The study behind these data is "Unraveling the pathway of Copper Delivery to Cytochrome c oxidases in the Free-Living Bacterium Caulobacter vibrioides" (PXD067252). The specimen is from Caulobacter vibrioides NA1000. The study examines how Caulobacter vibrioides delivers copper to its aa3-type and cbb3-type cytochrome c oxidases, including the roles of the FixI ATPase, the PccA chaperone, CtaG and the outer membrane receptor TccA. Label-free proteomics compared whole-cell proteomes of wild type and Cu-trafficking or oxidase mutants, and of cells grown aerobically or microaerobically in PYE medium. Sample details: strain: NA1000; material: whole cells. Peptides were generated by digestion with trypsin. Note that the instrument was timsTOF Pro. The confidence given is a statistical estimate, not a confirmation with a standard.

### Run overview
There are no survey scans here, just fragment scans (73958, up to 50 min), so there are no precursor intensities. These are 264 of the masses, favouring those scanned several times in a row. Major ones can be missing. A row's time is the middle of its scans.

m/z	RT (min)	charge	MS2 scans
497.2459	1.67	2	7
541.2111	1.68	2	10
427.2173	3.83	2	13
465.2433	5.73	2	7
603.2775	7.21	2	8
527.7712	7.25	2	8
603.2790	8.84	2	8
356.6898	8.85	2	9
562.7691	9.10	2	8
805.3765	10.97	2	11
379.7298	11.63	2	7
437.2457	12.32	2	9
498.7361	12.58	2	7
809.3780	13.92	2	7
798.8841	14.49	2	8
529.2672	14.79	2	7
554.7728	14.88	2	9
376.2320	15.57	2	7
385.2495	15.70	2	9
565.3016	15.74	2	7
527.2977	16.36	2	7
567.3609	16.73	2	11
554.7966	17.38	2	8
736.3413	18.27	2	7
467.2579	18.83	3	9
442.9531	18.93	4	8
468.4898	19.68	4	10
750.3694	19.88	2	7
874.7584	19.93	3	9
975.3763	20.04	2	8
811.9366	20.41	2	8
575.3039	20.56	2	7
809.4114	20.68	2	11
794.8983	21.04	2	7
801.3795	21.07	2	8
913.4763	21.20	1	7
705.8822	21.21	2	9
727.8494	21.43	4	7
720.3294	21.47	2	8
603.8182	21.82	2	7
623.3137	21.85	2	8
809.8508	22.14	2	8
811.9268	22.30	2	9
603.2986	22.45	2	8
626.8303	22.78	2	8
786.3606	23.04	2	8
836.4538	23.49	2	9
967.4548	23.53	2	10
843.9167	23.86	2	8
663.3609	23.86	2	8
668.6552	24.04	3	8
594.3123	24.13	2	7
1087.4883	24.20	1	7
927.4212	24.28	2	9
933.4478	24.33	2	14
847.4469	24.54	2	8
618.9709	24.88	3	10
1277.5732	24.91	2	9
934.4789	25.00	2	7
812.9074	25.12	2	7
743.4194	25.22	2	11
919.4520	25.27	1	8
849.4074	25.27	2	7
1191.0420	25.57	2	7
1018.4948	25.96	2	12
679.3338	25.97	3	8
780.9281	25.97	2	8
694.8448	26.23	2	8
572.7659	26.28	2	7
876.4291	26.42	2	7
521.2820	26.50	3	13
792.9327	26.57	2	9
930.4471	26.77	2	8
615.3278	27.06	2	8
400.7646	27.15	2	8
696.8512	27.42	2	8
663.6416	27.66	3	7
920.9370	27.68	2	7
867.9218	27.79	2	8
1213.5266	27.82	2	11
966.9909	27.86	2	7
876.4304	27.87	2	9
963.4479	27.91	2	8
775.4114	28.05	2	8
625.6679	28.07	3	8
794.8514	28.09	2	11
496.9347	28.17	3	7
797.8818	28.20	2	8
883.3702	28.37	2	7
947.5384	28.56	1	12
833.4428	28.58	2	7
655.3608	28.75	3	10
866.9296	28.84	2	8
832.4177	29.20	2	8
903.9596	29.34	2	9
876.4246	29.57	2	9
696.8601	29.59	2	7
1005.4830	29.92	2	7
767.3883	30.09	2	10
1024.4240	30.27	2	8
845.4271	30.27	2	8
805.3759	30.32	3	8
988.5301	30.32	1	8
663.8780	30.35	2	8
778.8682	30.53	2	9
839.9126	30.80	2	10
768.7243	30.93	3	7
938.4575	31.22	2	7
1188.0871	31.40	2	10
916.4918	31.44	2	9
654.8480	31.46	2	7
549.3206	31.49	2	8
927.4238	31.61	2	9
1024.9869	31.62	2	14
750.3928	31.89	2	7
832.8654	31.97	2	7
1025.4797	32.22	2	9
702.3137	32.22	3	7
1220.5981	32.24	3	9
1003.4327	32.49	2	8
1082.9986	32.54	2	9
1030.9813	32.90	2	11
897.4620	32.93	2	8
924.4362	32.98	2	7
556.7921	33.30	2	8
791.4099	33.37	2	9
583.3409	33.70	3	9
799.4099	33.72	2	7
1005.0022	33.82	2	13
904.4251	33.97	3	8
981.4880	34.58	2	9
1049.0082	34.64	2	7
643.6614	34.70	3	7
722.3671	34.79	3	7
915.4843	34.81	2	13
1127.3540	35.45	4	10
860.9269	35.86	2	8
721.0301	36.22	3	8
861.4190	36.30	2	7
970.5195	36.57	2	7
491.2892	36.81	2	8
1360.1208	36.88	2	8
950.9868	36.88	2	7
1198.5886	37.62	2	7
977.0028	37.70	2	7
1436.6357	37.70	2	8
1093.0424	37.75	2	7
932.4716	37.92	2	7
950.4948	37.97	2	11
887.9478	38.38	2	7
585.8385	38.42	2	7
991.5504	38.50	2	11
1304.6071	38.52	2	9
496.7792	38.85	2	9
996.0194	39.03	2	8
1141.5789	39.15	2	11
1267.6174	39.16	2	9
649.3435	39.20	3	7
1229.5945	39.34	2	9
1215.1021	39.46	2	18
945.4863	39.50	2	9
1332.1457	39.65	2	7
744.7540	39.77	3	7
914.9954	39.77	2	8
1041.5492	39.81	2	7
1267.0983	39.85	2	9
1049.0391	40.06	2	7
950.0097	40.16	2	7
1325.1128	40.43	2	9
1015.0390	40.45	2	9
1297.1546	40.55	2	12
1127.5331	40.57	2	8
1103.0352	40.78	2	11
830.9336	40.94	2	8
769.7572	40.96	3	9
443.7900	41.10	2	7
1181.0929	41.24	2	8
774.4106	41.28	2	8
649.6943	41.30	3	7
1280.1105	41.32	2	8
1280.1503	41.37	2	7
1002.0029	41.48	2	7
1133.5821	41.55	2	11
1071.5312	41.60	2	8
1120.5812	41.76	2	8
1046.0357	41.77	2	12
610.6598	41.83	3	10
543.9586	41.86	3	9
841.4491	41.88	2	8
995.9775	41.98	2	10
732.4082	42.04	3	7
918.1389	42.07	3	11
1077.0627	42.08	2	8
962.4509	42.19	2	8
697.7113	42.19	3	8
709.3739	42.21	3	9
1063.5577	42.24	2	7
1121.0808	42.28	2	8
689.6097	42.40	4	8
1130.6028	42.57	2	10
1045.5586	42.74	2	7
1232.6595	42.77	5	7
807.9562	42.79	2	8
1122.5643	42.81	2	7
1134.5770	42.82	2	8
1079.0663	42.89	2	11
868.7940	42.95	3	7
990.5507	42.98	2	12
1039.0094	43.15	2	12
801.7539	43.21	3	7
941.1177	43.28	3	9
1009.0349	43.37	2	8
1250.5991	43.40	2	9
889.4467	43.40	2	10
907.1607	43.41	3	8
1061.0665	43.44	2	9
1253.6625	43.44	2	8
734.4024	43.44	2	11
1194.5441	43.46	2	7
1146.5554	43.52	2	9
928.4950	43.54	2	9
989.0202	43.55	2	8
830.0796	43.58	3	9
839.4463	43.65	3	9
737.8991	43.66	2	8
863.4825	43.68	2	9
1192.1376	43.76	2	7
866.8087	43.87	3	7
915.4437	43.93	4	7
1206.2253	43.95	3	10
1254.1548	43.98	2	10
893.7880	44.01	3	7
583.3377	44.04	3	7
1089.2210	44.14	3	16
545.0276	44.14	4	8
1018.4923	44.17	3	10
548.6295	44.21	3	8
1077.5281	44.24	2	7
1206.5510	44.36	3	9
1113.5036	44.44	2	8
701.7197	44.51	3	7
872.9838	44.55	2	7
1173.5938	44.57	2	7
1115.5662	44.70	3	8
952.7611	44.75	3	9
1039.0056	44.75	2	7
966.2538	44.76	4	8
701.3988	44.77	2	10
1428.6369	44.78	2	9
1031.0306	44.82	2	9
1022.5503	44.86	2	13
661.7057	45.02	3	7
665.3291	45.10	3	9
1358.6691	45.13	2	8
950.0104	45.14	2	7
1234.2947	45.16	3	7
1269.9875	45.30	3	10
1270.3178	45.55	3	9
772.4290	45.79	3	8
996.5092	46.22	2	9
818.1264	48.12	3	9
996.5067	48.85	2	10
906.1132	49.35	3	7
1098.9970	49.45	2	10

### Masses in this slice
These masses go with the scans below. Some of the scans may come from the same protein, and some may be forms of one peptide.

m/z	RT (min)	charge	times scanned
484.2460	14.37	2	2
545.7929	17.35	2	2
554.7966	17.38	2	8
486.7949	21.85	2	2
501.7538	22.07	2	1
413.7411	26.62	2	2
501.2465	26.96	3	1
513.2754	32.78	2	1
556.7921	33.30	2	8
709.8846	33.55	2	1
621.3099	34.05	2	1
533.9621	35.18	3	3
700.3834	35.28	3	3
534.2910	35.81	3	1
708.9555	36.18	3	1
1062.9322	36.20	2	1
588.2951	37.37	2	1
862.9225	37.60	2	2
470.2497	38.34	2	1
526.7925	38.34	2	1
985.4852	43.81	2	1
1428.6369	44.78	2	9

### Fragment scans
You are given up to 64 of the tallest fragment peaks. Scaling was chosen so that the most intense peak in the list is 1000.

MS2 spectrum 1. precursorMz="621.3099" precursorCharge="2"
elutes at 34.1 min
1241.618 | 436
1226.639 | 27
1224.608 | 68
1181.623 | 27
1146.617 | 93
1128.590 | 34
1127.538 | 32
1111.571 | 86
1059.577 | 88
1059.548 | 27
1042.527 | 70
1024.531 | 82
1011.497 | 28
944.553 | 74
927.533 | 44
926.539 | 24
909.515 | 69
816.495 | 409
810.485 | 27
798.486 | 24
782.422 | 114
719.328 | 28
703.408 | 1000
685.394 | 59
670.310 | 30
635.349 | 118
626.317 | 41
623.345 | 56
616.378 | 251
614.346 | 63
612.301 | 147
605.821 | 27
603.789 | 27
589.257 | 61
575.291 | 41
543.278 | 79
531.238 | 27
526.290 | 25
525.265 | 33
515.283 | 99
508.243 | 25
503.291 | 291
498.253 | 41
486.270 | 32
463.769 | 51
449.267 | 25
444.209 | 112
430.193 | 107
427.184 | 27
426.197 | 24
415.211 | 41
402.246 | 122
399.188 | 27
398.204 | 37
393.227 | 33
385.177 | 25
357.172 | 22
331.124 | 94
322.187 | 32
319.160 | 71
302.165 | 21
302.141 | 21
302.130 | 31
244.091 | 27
Annotation:
  322.187 y2
  393.227 y3
  589.257 b5-H2O
  612.301 prec-H2O²⁺
  635.349 y5
  782.422 y6
  1241.618 prec
What it could be:
* Q[Deamidated]SDKFLEAFR | 0.20
* QSDKFLEAFR selected as M+1 | 0.10
The 1 Da shift has two readings: isotope or deamidation.
From: TonB accessory protein exbB (exbB, A0A0H3CAE9), if the peptide is right

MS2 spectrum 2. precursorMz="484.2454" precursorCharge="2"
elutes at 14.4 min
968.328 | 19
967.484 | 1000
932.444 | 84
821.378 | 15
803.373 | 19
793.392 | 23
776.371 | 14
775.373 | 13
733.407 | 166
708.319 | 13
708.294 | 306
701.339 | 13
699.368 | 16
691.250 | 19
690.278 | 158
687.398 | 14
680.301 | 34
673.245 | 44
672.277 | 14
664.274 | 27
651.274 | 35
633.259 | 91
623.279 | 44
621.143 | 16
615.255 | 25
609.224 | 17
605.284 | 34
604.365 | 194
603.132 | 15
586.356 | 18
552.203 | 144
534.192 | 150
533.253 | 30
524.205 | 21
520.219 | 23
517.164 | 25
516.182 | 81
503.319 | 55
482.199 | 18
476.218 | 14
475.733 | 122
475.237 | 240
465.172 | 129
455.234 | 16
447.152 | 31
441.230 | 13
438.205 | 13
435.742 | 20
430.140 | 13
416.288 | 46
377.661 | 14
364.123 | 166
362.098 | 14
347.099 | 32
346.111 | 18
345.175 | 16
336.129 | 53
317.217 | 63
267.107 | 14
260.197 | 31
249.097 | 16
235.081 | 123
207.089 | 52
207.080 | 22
Annotation:
  207.089 a2
  235.081 b2
  249.097 internal HE-H2O
  260.197 y2
  267.107 internal HE
  317.217 y3
  336.129 a3
  345.175 internal TSVG
  346.111 b3-H2O
  347.099 b3-NH3
  364.123 b3
  416.288 y4
  435.742 y8²⁺
  465.172 b4
  475.237 prec-H2O²⁺
  475.733 prec-NH3²⁺
  503.319 y5
  524.205 a5
  534.192 b5-H2O
  552.203 b5
  586.356 y6-H2O
  604.365 y6
  623.279 a6
  633.259 b6-H2O
  651.274 b6
  680.301 a7
  690.278 b7-H2O
  708.294 b7
  733.407 y7
  803.373 b8-H2O
  821.378 b8
  967.484 prec
What it could be:
* N[Ammonia-loss]HETSVGLK | 0.90
From: Large ribosomal subunit protein bL25 (rplY, B8GZU9)

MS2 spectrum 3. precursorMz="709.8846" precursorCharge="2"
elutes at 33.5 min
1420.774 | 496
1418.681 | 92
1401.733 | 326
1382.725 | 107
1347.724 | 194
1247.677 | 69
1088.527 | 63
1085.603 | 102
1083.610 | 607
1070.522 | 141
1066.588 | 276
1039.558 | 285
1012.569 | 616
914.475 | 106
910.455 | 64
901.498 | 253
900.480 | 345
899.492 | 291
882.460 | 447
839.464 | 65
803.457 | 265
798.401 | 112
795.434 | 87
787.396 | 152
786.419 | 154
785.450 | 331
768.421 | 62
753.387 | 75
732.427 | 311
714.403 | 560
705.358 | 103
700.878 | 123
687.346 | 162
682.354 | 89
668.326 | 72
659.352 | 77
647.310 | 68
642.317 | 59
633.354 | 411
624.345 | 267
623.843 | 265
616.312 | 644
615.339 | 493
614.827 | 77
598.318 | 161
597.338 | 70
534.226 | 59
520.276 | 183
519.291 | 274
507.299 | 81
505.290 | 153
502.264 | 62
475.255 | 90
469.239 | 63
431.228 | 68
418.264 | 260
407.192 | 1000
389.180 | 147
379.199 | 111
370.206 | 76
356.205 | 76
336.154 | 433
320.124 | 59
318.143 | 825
Annotation: nothing assigned
What it could be: no confident match

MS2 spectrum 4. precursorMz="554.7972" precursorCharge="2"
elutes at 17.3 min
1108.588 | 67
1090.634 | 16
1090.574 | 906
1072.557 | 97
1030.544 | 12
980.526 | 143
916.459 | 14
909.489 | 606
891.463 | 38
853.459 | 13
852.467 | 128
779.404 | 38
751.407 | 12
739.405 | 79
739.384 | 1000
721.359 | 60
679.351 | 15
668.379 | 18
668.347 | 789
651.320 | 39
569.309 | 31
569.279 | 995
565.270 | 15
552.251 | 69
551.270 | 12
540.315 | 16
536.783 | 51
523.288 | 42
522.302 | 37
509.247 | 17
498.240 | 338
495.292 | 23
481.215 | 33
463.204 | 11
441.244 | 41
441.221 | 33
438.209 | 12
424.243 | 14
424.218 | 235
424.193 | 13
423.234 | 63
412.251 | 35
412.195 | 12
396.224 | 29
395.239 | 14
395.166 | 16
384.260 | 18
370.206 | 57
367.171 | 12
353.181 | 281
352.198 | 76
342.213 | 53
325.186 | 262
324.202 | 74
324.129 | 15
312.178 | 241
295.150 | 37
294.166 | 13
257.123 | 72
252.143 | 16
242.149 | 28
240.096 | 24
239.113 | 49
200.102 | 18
Annotation:
  200.102 b2
  239.113 b3-H2O
  240.096 b3-NH3
  242.149 internal AGL
  257.123 b3
  294.166 y2-H2O
  295.150 y2-NH3
  312.178 y2
  324.129 internal GEH
  342.213 a4
  352.198 b4-H2O
  353.181 b4-NH3
  370.206 b4
  395.166 internal AGEH
  423.234 b5-H2O
  424.193 y3-NH3
  424.218 b5-NH3
  441.221 y3
  441.244 b5
  481.215 y4-NH3
  498.240 y4
  522.302 b6-H2O
  523.288 b6-NH3
  540.315 b6
  551.270 y5-H2O
  552.251 y5-NH3
  569.279 y5
  651.320 y6-NH3
  668.347 y6
  668.379 b8
  739.384 y7
  779.404 b9-H2O
  852.467 y8
  909.489 y9
  916.459 b10-H2O
  980.526 y10
  1108.588 prec
What it could be:
* QAGLAVAGEHR | 0.99
From: TonB accessory protein exbB (exbB, A0A0H3CAE9)

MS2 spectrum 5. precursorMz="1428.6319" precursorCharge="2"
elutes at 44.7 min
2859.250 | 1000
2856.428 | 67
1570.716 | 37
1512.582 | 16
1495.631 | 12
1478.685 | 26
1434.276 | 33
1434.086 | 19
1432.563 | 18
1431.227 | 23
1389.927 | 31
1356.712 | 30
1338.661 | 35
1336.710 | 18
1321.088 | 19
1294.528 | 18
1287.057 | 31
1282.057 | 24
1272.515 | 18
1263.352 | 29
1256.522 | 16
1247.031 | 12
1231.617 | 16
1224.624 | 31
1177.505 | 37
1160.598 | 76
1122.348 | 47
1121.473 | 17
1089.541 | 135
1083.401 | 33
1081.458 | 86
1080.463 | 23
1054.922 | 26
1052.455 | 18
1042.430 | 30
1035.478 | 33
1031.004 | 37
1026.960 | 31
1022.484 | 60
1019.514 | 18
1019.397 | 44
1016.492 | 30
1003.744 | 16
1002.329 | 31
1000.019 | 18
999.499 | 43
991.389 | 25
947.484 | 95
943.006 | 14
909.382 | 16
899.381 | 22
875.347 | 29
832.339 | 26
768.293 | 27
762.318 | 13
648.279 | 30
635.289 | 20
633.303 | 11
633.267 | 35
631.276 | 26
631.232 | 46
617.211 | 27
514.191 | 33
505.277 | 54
Annotation:
  633.267 b6
  762.318 b7-H2O
  909.382 b8
  947.484 y8
  1052.455 a10
  1080.463 b10
  1089.541 y10
  1160.598 y11
  1177.505 b11
  1231.617 y12
What it could be:
* ISSSEEFEGNPMADMAAAASQEVELSR | 0.90
From: TonB accessory protein exbB (exbB, A0A0H3CAE9)

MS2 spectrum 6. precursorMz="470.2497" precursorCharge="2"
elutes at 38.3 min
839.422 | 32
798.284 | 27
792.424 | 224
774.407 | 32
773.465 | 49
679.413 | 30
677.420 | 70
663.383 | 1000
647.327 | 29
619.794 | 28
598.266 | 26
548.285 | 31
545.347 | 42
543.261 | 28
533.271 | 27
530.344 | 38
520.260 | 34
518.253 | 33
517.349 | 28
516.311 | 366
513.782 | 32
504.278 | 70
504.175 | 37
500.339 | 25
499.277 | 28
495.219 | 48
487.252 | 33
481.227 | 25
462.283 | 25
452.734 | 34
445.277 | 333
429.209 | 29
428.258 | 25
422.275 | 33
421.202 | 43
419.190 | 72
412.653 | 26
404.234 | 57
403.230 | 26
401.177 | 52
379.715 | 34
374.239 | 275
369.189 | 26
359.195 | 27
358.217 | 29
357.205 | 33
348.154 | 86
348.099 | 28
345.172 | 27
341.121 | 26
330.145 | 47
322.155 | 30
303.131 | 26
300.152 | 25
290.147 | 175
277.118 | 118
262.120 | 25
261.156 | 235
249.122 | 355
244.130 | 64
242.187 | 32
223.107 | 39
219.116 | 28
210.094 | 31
Annotation:
  244.130 y2-NH3
  249.122 a2
  261.156 y2
  277.118 b2
  290.147 internal FAA
  330.145 internal EFA-H2O
  348.154 internal EFA
  374.239 y3
  403.230 internal FAAL
  419.190 internal EFAA
  445.277 y4
  495.219 b4
  516.311 y5
  663.383 y6
  774.407 y7-H2O
  792.424 y7
What it could be:
* FEFAALNK | 0.99
From: TonB accessory protein exbB (exbB, A0A0H3CAE9)

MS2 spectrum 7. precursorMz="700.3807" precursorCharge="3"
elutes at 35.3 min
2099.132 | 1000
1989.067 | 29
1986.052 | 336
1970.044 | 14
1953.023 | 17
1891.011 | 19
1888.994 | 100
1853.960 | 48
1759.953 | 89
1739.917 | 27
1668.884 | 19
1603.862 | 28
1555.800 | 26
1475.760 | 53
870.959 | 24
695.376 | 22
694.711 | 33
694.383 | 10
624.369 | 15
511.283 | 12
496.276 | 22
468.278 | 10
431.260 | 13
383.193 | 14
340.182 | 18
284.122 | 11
Annotation:
  284.122 internal PEG
  340.182 b3
  383.193 internal PEGV
  431.260 y4
  468.278 a5
  496.276 b5
  511.283 internal PEGVK
  624.369 b6
  694.383 prec-H2O³⁺
  694.711 prec-NH3³⁺
  1475.760 y13
  1555.800 b14
  1603.862 y14
  1668.884 b15
  1739.917 b16
  1759.953 y16
  1853.960 b17
  1888.994 y17
  1953.023 b18
  1986.052 y18
  2099.132 prec
What it could be:
* LPEGVKPAMDRDFVIANVK | 0.99
From: Large ribosomal subunit protein bL25 (rplY, B8GZU9)

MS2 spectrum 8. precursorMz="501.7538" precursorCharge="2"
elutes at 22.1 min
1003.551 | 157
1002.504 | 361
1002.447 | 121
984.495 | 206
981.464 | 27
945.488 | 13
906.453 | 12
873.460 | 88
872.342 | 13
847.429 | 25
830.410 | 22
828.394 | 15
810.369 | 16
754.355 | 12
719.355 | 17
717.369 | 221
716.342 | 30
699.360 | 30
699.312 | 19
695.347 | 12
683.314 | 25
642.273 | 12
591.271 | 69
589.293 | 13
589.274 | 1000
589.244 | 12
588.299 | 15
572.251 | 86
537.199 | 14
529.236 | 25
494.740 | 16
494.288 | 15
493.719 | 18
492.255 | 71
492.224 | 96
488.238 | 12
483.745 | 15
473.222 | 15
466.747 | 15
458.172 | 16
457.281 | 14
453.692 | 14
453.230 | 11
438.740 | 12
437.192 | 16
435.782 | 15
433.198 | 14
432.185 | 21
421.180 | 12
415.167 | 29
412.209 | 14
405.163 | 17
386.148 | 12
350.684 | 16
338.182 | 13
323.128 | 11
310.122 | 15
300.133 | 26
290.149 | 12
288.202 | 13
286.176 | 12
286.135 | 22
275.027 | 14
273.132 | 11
Annotation:
  286.135 b3
  290.149 y2
  415.167 internal PAMD
  421.180 y3
  492.224 y4
  572.251 y5-NH3
  589.274 y5
  695.347 b7-H2O
  699.360 y6-H2O
  717.369 y6
  810.369 b8-H2O
  828.394 b8
  873.460 y8
  1002.504 prec
What it could be:
* EGVKPAMDR | 0.99
From: Large ribosomal subunit protein bL25 (rplY, B8GZU9)

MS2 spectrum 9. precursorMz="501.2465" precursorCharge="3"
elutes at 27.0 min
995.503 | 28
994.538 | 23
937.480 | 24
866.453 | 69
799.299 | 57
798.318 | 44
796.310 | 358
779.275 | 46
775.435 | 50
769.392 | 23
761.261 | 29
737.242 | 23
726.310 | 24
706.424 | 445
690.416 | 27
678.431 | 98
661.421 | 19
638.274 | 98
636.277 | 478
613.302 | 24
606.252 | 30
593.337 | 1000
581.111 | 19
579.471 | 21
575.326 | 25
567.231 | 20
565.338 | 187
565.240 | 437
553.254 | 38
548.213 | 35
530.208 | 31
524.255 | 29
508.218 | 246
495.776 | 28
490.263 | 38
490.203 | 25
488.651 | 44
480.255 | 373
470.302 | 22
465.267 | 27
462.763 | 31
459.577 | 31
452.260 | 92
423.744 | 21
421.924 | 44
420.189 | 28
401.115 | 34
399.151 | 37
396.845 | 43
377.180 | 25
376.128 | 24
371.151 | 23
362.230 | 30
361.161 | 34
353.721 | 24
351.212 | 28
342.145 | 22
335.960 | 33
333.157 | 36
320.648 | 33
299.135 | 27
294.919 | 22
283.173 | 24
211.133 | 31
Annotation:
  351.212 b3
  353.721 b6²⁺
  377.180 y3
  452.260 a4
  480.255 b4
  490.203 y4-H2O
  508.218 y4
  548.213 y5-NH3
  565.240 y5
  575.326 b5-H2O
  593.337 b5
  613.302 internal PELIC[Carbamidomethyl]
  636.277 y6
  678.431 a6
  706.424 b6
  779.275 y7-NH3
  796.310 y7
  866.453 b7
  937.480 b8
What it could be:
* PRPELIC[Carbamidomethyl]AGMSDR | 0.99
From: Alkanesulfonate monooxygenase (CCNA_01227, A0A0H3C8Y1)

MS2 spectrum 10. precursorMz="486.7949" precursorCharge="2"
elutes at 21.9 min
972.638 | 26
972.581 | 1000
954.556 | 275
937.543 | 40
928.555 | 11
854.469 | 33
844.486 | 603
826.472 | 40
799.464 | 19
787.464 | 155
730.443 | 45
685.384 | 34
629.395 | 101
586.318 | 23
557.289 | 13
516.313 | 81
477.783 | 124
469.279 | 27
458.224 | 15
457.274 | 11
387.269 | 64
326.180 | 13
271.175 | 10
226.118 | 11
Annotation:
  226.118 b3-NH3
  271.175 y2-NH3
  326.180 b4-H2O
  387.269 y3
  457.274 b5
  477.783 prec-H2O²⁺
  516.313 y4
  586.318 b6
  629.395 y5
  685.384 b7
  730.443 y6
  787.464 y7
  826.472 y8-H2O
  844.486 y8
  972.581 prec
What it could be:
* KGGTLEVIR | 0.99
From: Large ribosomal subunit protein bL25 (rplY, B8GZU9)

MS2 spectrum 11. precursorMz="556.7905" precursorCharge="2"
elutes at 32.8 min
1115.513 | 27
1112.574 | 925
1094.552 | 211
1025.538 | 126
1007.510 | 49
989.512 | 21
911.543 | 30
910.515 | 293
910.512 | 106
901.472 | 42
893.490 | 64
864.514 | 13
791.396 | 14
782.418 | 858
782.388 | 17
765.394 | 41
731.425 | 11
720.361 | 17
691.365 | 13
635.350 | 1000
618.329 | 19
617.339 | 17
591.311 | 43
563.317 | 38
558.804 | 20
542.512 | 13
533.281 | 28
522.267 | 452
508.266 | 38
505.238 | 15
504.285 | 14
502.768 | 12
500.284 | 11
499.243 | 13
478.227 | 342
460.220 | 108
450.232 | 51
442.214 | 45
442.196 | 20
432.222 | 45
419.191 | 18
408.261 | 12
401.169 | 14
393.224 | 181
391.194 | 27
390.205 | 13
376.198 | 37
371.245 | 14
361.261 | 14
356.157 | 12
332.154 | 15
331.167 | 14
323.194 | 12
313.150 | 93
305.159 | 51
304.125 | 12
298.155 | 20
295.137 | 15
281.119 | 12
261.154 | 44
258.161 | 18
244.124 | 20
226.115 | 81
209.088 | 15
Annotation:
  305.159 y2-NH3
  313.150 b3-H2O
  376.198 y3-NH3
  391.194 internal DKF
  393.224 y3
  450.232 a4
  460.220 b4-H2O
  478.227 b4
  505.238 y4-NH3
  522.267 y4
  563.317 a5
  591.311 b5
  617.339 y5-H2O
  618.329 y5-NH3
  635.350 y5
  720.361 b6
  765.394 y6-NH3
  782.418 y6
  791.396 b7
  893.490 y7-NH3
  910.515 y7
  1025.538 y8
  1112.574 prec
What it could be:
* SDKFLEAFR | 0.99
From: TonB accessory protein exbB (exbB, A0A0H3CAE9)

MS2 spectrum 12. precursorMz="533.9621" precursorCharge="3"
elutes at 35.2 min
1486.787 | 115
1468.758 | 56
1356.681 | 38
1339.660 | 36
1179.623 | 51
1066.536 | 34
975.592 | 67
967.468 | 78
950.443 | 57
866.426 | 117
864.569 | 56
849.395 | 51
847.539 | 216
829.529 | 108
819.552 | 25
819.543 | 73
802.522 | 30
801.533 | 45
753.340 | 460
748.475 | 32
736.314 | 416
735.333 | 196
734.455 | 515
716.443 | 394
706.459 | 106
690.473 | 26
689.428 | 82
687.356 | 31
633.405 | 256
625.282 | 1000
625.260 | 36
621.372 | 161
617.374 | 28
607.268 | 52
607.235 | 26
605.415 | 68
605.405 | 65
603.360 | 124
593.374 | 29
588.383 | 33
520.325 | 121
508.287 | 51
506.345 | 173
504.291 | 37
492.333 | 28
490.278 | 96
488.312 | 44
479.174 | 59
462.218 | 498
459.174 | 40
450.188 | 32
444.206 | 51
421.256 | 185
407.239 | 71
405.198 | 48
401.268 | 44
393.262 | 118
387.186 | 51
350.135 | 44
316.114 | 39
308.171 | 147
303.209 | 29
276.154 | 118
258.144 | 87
Annotation:
  258.144 y2-H2O
  276.154 y2
  308.171 internal LGH
  316.114 internal GEE
  350.135 internal YGE
  387.186 y3-H2O
  393.262 a4
  405.198 y3
  407.239 internal GHLV
  421.256 b4
  444.206 y4-H2O
  462.218 y4
  479.174 internal YGEE
  605.415 a6
  607.268 y5-H2O
  625.282 y5
  633.405 b6
  687.356 y12²⁺
  706.459 a7
  716.443 b7-H2O
  734.455 b7
  735.333 y6-H2O
  736.314 y6-NH3
  753.340 y6
  819.543 a8
  829.529 b8-H2O
  847.539 b8
  849.395 y7-NH3
  866.426 y7
  950.443 y8-NH3
  967.468 y8
  975.592 b9
  1066.536 y9
  1179.623 y10
  1356.681 y12-NH3
  1486.787 y13
What it could be:
* LLGHLVTLQYGEEK | 0.99
From: Large ribosomal subunit protein bL25 (rplY, B8GZU9)

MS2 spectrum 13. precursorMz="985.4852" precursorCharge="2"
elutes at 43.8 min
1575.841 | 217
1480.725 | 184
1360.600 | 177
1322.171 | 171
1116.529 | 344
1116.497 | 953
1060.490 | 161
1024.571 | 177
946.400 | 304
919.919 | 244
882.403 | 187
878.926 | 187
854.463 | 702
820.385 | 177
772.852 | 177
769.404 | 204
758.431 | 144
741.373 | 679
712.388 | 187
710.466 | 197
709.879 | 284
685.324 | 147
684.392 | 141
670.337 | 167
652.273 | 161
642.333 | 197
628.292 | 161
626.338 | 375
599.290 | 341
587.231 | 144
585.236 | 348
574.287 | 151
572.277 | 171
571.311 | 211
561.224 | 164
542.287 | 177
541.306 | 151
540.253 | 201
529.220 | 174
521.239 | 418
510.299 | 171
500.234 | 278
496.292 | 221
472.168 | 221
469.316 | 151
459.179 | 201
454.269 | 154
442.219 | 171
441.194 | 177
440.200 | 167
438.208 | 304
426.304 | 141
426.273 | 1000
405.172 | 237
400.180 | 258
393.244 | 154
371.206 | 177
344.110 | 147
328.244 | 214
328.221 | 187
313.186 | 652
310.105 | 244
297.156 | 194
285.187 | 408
Annotation:
  313.186 b4
  426.273 b5
  438.208 y4
  521.239 y9-H2O²⁺
  585.236 y5
  741.373 b8
  772.852 y14²⁺
  820.385 y15-H2O²⁺
  854.463 b9
  878.926 y16²⁺
  882.403 y8-CH4SO
  946.400 y8
  1024.571 b11
  1116.497 y10
What it could be:
* AAAVLADEIGLDFVM[Oxidation]SM[Oxidation]GK | 0.90
From: Alkanesulfonate monooxygenase (CCNA_01227, A0A0H3C8Y1)

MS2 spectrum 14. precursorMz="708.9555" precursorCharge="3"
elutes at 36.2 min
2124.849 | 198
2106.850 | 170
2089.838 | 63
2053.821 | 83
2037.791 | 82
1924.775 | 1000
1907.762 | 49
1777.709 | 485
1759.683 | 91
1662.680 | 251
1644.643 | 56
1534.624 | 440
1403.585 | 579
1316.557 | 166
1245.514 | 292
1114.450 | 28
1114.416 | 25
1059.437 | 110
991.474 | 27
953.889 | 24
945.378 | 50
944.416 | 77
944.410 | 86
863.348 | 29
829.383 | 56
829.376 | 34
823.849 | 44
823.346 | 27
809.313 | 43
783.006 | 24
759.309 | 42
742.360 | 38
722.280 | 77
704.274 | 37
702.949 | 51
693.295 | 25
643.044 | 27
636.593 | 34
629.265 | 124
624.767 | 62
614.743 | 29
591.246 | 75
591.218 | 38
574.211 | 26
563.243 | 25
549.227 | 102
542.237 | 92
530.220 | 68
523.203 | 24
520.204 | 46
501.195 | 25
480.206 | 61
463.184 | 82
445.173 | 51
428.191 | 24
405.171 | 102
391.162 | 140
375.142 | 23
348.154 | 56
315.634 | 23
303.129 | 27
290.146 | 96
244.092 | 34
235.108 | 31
Annotation:
  244.092 internal DQ
  290.146 y2
  348.154 b3
  391.162 internal FDQ
  405.171 y3
  445.173 b4-H2O
  463.184 b4
  520.204 internal EFDQ
  530.220 y9²⁺
  542.237 y4
  563.243 a5
  574.211 b5-NH3
  591.246 b5
  614.743 y10-NH3²⁺
  629.265 y5
  693.295 y12-H2O²⁺
  702.949 prec-H2O³⁺
  704.274 b6-H2O
  722.280 b6
  759.309 y13-NH3²⁺
  809.313 b7
  829.383 y7
  944.410 y8
  953.889 y16-H2O²⁺
  1059.437 y9
  1245.514 y10
  1316.557 y11
  1403.585 y12
  1534.624 y13
  1662.680 y14
  1759.683 y15-H2O
  1777.709 y15
  1907.762 y16-NH3
  1924.775 y16
  2053.821 y17
  2124.849 prec
What it could be:
* AEFDQMSAWDDSLSHDDR | 0.99
From: Alkanesulfonate monooxygenase (CCNA_01227, A0A0H3C8Y1)

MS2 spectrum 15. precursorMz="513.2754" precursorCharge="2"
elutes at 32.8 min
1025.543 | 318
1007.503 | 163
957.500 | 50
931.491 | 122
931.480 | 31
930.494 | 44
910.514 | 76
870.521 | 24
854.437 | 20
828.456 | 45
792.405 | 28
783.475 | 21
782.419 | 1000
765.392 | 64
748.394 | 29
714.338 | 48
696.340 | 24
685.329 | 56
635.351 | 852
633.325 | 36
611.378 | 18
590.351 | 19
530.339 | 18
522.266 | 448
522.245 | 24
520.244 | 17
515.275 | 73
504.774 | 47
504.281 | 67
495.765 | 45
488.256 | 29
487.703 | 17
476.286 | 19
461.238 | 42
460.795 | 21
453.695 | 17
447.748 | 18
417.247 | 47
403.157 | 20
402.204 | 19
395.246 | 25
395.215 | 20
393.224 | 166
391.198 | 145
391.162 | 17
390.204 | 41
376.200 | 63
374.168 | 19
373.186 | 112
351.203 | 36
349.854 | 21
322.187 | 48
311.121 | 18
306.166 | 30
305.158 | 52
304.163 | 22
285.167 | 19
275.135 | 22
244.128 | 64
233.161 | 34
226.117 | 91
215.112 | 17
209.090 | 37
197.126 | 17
Against scan 11, this peptide measures about 87.03 Da lighter. Recurring here: that scan's y3, y4, y5, y6 and y7. Moved by the same mass: scan 11's b4 to 391.198 (b3 here), b5 to 504.281 (b4 here), b6 to 633.325 (b5 here).
Annotation:
  226.117 b2-H2O
  244.128 b2
  305.158 y2-NH3
  322.187 y2
  373.186 b3-H2O
  374.168 b3-NH3
  376.200 y3-NH3
  390.204 internal FLE
  391.198 b3
  393.224 y3
  461.238 internal FLEA
  476.286 a4
  504.281 b4
  522.266 y4
  633.325 b5
  635.351 y5
  765.392 y6-NH3
  782.419 y6
  910.514 y7
  1025.543 prec
What it could be:
* DKFLEAFR | 0.99
From: TonB accessory protein exbB (exbB, A0A0H3CAE9)

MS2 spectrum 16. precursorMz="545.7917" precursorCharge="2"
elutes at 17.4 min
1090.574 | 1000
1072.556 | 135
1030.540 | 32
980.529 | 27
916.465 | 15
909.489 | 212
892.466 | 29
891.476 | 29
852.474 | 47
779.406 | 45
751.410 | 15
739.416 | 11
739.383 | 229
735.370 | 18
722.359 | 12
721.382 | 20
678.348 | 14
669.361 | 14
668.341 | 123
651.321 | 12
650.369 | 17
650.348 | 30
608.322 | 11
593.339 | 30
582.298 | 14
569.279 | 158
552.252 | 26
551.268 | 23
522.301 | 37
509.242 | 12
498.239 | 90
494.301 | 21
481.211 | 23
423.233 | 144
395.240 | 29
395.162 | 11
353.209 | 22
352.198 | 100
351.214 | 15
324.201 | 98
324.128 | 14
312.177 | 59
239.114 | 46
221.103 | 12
Annotation: nothing assigned
What it could be: no peptide assigned

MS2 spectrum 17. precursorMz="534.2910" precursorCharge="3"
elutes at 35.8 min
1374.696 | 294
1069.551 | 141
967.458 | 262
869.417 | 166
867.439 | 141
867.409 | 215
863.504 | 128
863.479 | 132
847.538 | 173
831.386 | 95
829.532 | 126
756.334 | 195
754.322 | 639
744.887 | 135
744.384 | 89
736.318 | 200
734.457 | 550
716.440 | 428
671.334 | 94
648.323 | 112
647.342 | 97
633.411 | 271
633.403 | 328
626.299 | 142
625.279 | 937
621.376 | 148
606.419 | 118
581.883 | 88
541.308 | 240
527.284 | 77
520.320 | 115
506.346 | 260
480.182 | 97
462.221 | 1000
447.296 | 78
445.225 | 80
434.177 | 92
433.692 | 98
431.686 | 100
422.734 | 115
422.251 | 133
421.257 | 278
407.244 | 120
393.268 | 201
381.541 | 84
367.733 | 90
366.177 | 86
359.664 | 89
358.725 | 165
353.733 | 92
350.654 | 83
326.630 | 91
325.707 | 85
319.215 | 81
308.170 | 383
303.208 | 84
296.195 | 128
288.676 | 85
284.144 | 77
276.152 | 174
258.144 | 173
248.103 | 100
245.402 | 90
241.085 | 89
Against scan 12, the neutral mass is about 0.99 Da heavier. Shared peaks include scan 12's b4, b6, b7, b8, y2, y4 and y5. Moved by the same mass: that scan's y6 to 754.322, y7 to 867.409.
Annotation:
  258.144 y2-H2O
  276.152 y2
  308.170 internal LGH
  358.725 b7-H2O²⁺
  367.733 b7²⁺
  421.257 b4
  462.221 y4
  625.279 y5
  633.411 b6
  716.440 b7-H2O
  734.457 b7
  736.318 y6-H2O
  744.384 y13²⁺
  744.887 y13²⁺+i
  754.322 y6
  829.532 b8-H2O
  847.538 b8
  867.409 y7
  1374.696 y12
What it could be:
* LLGHLVTLQ[Deamidated]YGEEK | 0.99
From: Large ribosomal subunit protein bL25 (rplY, B8GZU9)

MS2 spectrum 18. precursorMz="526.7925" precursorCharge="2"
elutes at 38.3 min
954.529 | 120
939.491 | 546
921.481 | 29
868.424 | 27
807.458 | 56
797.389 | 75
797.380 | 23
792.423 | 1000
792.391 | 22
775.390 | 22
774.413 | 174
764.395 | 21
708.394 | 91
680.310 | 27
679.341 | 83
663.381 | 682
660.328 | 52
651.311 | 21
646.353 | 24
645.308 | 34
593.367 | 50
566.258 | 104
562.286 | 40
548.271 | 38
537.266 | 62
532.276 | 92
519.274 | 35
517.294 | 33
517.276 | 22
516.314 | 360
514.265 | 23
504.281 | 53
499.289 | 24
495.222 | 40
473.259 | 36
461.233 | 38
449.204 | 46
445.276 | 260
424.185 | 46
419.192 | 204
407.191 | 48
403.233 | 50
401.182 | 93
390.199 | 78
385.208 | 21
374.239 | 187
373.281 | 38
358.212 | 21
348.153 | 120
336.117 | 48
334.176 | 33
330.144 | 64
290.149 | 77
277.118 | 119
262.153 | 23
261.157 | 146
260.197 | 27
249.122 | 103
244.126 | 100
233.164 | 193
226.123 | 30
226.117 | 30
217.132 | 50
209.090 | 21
Relative to scan 6, the neutral mass is about 113.09 Da heavier. Shared peaks include scan 6's y3, y4, y5 and y6. Moved by the same mass: that scan's b2 to 390.199 (b3 here).
Annotation:
  233.164 a2
  244.126 y2-NH3
  249.122 internal FE-CO
  261.157 b2
  277.118 internal FE
  290.149 internal FAA
  330.144 internal EFA-H2O
  348.153 internal EFA
  374.239 y3
  390.199 b3
  403.233 internal FAAL
  419.192 internal EFAA
  424.185 internal FEF
  445.276 y4
  495.222 internal FEFA
  499.289 y5-NH3
  516.314 y5
  537.266 b4
  646.353 y6-NH3
  663.381 y6
  679.341 b6
  774.413 b7-H2O
  775.390 y7-NH3
  792.423 b7
  921.481 y8-H2O
  939.491 y8
What it could be:
* IFEFAALNK | 0.99
From: TonB accessory protein exbB (exbB, A0A0H3CAE9)

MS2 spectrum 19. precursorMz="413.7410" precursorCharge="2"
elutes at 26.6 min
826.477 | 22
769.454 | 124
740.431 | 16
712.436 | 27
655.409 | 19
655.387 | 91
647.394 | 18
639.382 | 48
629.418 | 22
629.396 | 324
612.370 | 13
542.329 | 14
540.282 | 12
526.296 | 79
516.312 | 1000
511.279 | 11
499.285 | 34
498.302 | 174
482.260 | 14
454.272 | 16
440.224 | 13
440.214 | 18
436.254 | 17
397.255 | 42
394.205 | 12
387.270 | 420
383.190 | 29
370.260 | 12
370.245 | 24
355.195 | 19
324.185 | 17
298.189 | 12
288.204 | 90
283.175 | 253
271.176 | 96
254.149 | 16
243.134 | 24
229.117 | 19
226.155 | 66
Relative to scan 10, the neutral mass is about 146.11 Da lighter. Shared peaks include scan 10's y3, y4 and y5. Shifted by that mass: scan 10's b6 to 440.214 (b5 here).
Annotation:
  229.117 internal EV
  243.134 internal LE
  254.149 internal GT[Dehydrated]L
  271.176 y2-NH3
  288.204 y2
  370.245 y3-NH3
  383.190 internal GT[Dehydrated]LE
  387.270 y3
  440.214 b5
  498.302 y4-H2O
  499.285 y4-NH3
  516.312 y4
  612.370 y5-NH3
  629.396 y5
  712.436 y6
  769.454 y7
  826.477 prec
What it could be:
* GGT[Dehydrated]LEVIR | 0.90
From: Large ribosomal subunit protein bL25 (rplY, B8GZU9)

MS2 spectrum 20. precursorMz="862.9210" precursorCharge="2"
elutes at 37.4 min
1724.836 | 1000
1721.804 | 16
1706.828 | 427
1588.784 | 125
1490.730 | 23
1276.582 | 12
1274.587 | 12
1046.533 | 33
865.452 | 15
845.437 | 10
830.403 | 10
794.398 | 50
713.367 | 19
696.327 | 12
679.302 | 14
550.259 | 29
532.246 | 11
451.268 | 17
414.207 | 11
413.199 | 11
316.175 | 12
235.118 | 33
Annotation:
  235.118 b2
  316.175 b3-H2O
  451.268 y3
  532.246 b5-H2O
  550.259 b5
  679.302 b6
  696.327 y11²⁺
  713.367 y5
  794.398 y13²⁺
  1046.533 y8
  1274.587 b11
  1490.730 y12
  1724.836 prec
What it could be:
* HPVTDEPVHFDLYR | 0.90
From: Large ribosomal subunit protein bL25 (rplY, B8GZU9)

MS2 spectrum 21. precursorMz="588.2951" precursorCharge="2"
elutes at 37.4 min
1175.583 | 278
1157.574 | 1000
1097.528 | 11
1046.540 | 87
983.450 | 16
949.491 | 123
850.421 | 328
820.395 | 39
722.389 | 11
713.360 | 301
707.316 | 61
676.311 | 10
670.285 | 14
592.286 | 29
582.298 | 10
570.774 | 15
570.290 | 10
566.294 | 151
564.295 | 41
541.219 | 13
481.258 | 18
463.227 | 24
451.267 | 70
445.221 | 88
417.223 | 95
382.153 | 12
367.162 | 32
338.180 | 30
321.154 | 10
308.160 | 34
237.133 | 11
Relative to scan 20, this peptide measures about 549.25 Da lighter. Recurring here: scan 20's y3, y5 and y8.
Annotation:
  237.133 internal VH
  308.160 b3-H2O
  321.154 y2-NH3
  338.180 y2
  445.221 b4-H2O
  451.267 y3
  463.227 b4
  481.258 internal PVHF
  566.294 y4
  592.286 b5-H2O
  707.316 b6-H2O
  713.360 y5
  820.395 b7-H2O
  850.421 y6
  949.491 y7
  983.450 b8-H2O
  1046.540 y8
  1175.583 prec
What it could be:
* EPVHFDLYR | 0.99
From: Large ribosomal subunit protein bL25 (rplY, B8GZU9)

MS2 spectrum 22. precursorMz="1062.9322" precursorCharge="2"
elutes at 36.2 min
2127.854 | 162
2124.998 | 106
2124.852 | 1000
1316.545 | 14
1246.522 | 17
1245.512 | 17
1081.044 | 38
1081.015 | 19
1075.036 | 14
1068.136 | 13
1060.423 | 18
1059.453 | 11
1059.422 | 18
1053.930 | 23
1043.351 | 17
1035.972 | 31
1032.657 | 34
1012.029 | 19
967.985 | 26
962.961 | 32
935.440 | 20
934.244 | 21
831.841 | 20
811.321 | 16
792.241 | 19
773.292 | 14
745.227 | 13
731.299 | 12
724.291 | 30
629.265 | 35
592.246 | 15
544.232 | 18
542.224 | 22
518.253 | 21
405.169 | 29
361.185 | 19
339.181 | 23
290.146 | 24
Same neutral mass as scan 14, at another charge and at about the same time. Recurring here: scan 14's y2, y3, y4, y5, y9, y10 and y11.
Annotation:
  290.146 y2
  405.169 y3
  542.224 y4
  629.265 y5
  831.841 y14²⁺
  1053.930 prec-H2O²⁺
  1059.422 y9
  1060.423 y9+i
  1245.512 y10
  1246.522 y10+i
  1316.545 y11
  2124.852 prec
What it could be:
* AEFDQMSAWDDSLSHDDR | 0.90
From: Alkanesulfonate monooxygenase (CCNA_01227, A0A0H3C8Y1)

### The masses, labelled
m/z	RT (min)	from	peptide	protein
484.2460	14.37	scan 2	N[Ammonia-loss]HETSVGLK	rplY
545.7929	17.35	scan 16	no label	-
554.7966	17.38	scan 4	QAGLAVAGEHR	exbB
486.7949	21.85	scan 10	KGGTLEVIR	rplY
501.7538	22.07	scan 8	EGVKPAMDR	rplY
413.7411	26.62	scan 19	GGT[Dehydrated]LEVIR	rplY
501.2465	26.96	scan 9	PRPELIC[Carbamidomethyl]AGMSDR	Alkanesulfonate monooxygenase (A0A0H3C8Y1)
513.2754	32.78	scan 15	DKFLEAFR	exbB
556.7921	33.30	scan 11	SDKFLEAFR	exbB
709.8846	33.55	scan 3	no label	-
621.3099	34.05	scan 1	Q[Deamidated]SDKFLEAFR (only a guess)	exbB, if the peptide is right
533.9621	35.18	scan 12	LLGHLVTLQYGEEK	rplY
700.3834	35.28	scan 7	LPEGVKPAMDRDFVIANVK	rplY
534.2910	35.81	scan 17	LLGHLVTLQ[Deamidated]YGEEK	rplY
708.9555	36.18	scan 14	AEFDQMSAWDDSLSHDDR	Alkanesulfonate monooxygenase (A0A0H3C8Y1)
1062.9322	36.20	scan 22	AEFDQMSAWDDSLSHDDR	Alkanesulfonate monooxygenase (A0A0H3C8Y1)
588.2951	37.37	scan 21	EPVHFDLYR	rplY
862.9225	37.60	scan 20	HPVTDEPVHFDLYR	rplY
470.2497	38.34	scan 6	FEFAALNK	exbB
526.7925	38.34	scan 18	IFEFAALNK	exbB
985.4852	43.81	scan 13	AAAVLADEIGLDFVM[Oxidation]SM[Oxidation]GK	Alkanesulfonate monooxygenase (A0A0H3C8Y1)
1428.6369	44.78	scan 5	ISSSEEFEGNPMADMAAAASQEVELSR	exbB

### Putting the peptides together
- Scans 2, 7, 8, 10, 12, 17, 19, 20 and 21: 8 peptides of Large ribosomal subunit protein bL25 (rplY, B8GZU9). These scans cover residues 58-71, 82-95, 112-129 and 165-183 of its 197 residues.
- Scans 4, 5, 6, 11, 15 and 18: 6 peptides of TonB accessory protein exbB (exbB, A0A0H3CAE9). These scans cover residues 112-120, 122-130 and 141-178 of its 302 residues. Scan 1 may belong here too.
- Scans 9, 13, 14 and 22: 3 peptides of Alkanesulfonate monooxygenase (CCNA_01227, A0A0H3C8Y1). These scans cover residues 41-59, 132-149 and 191-203 of its 355 residues.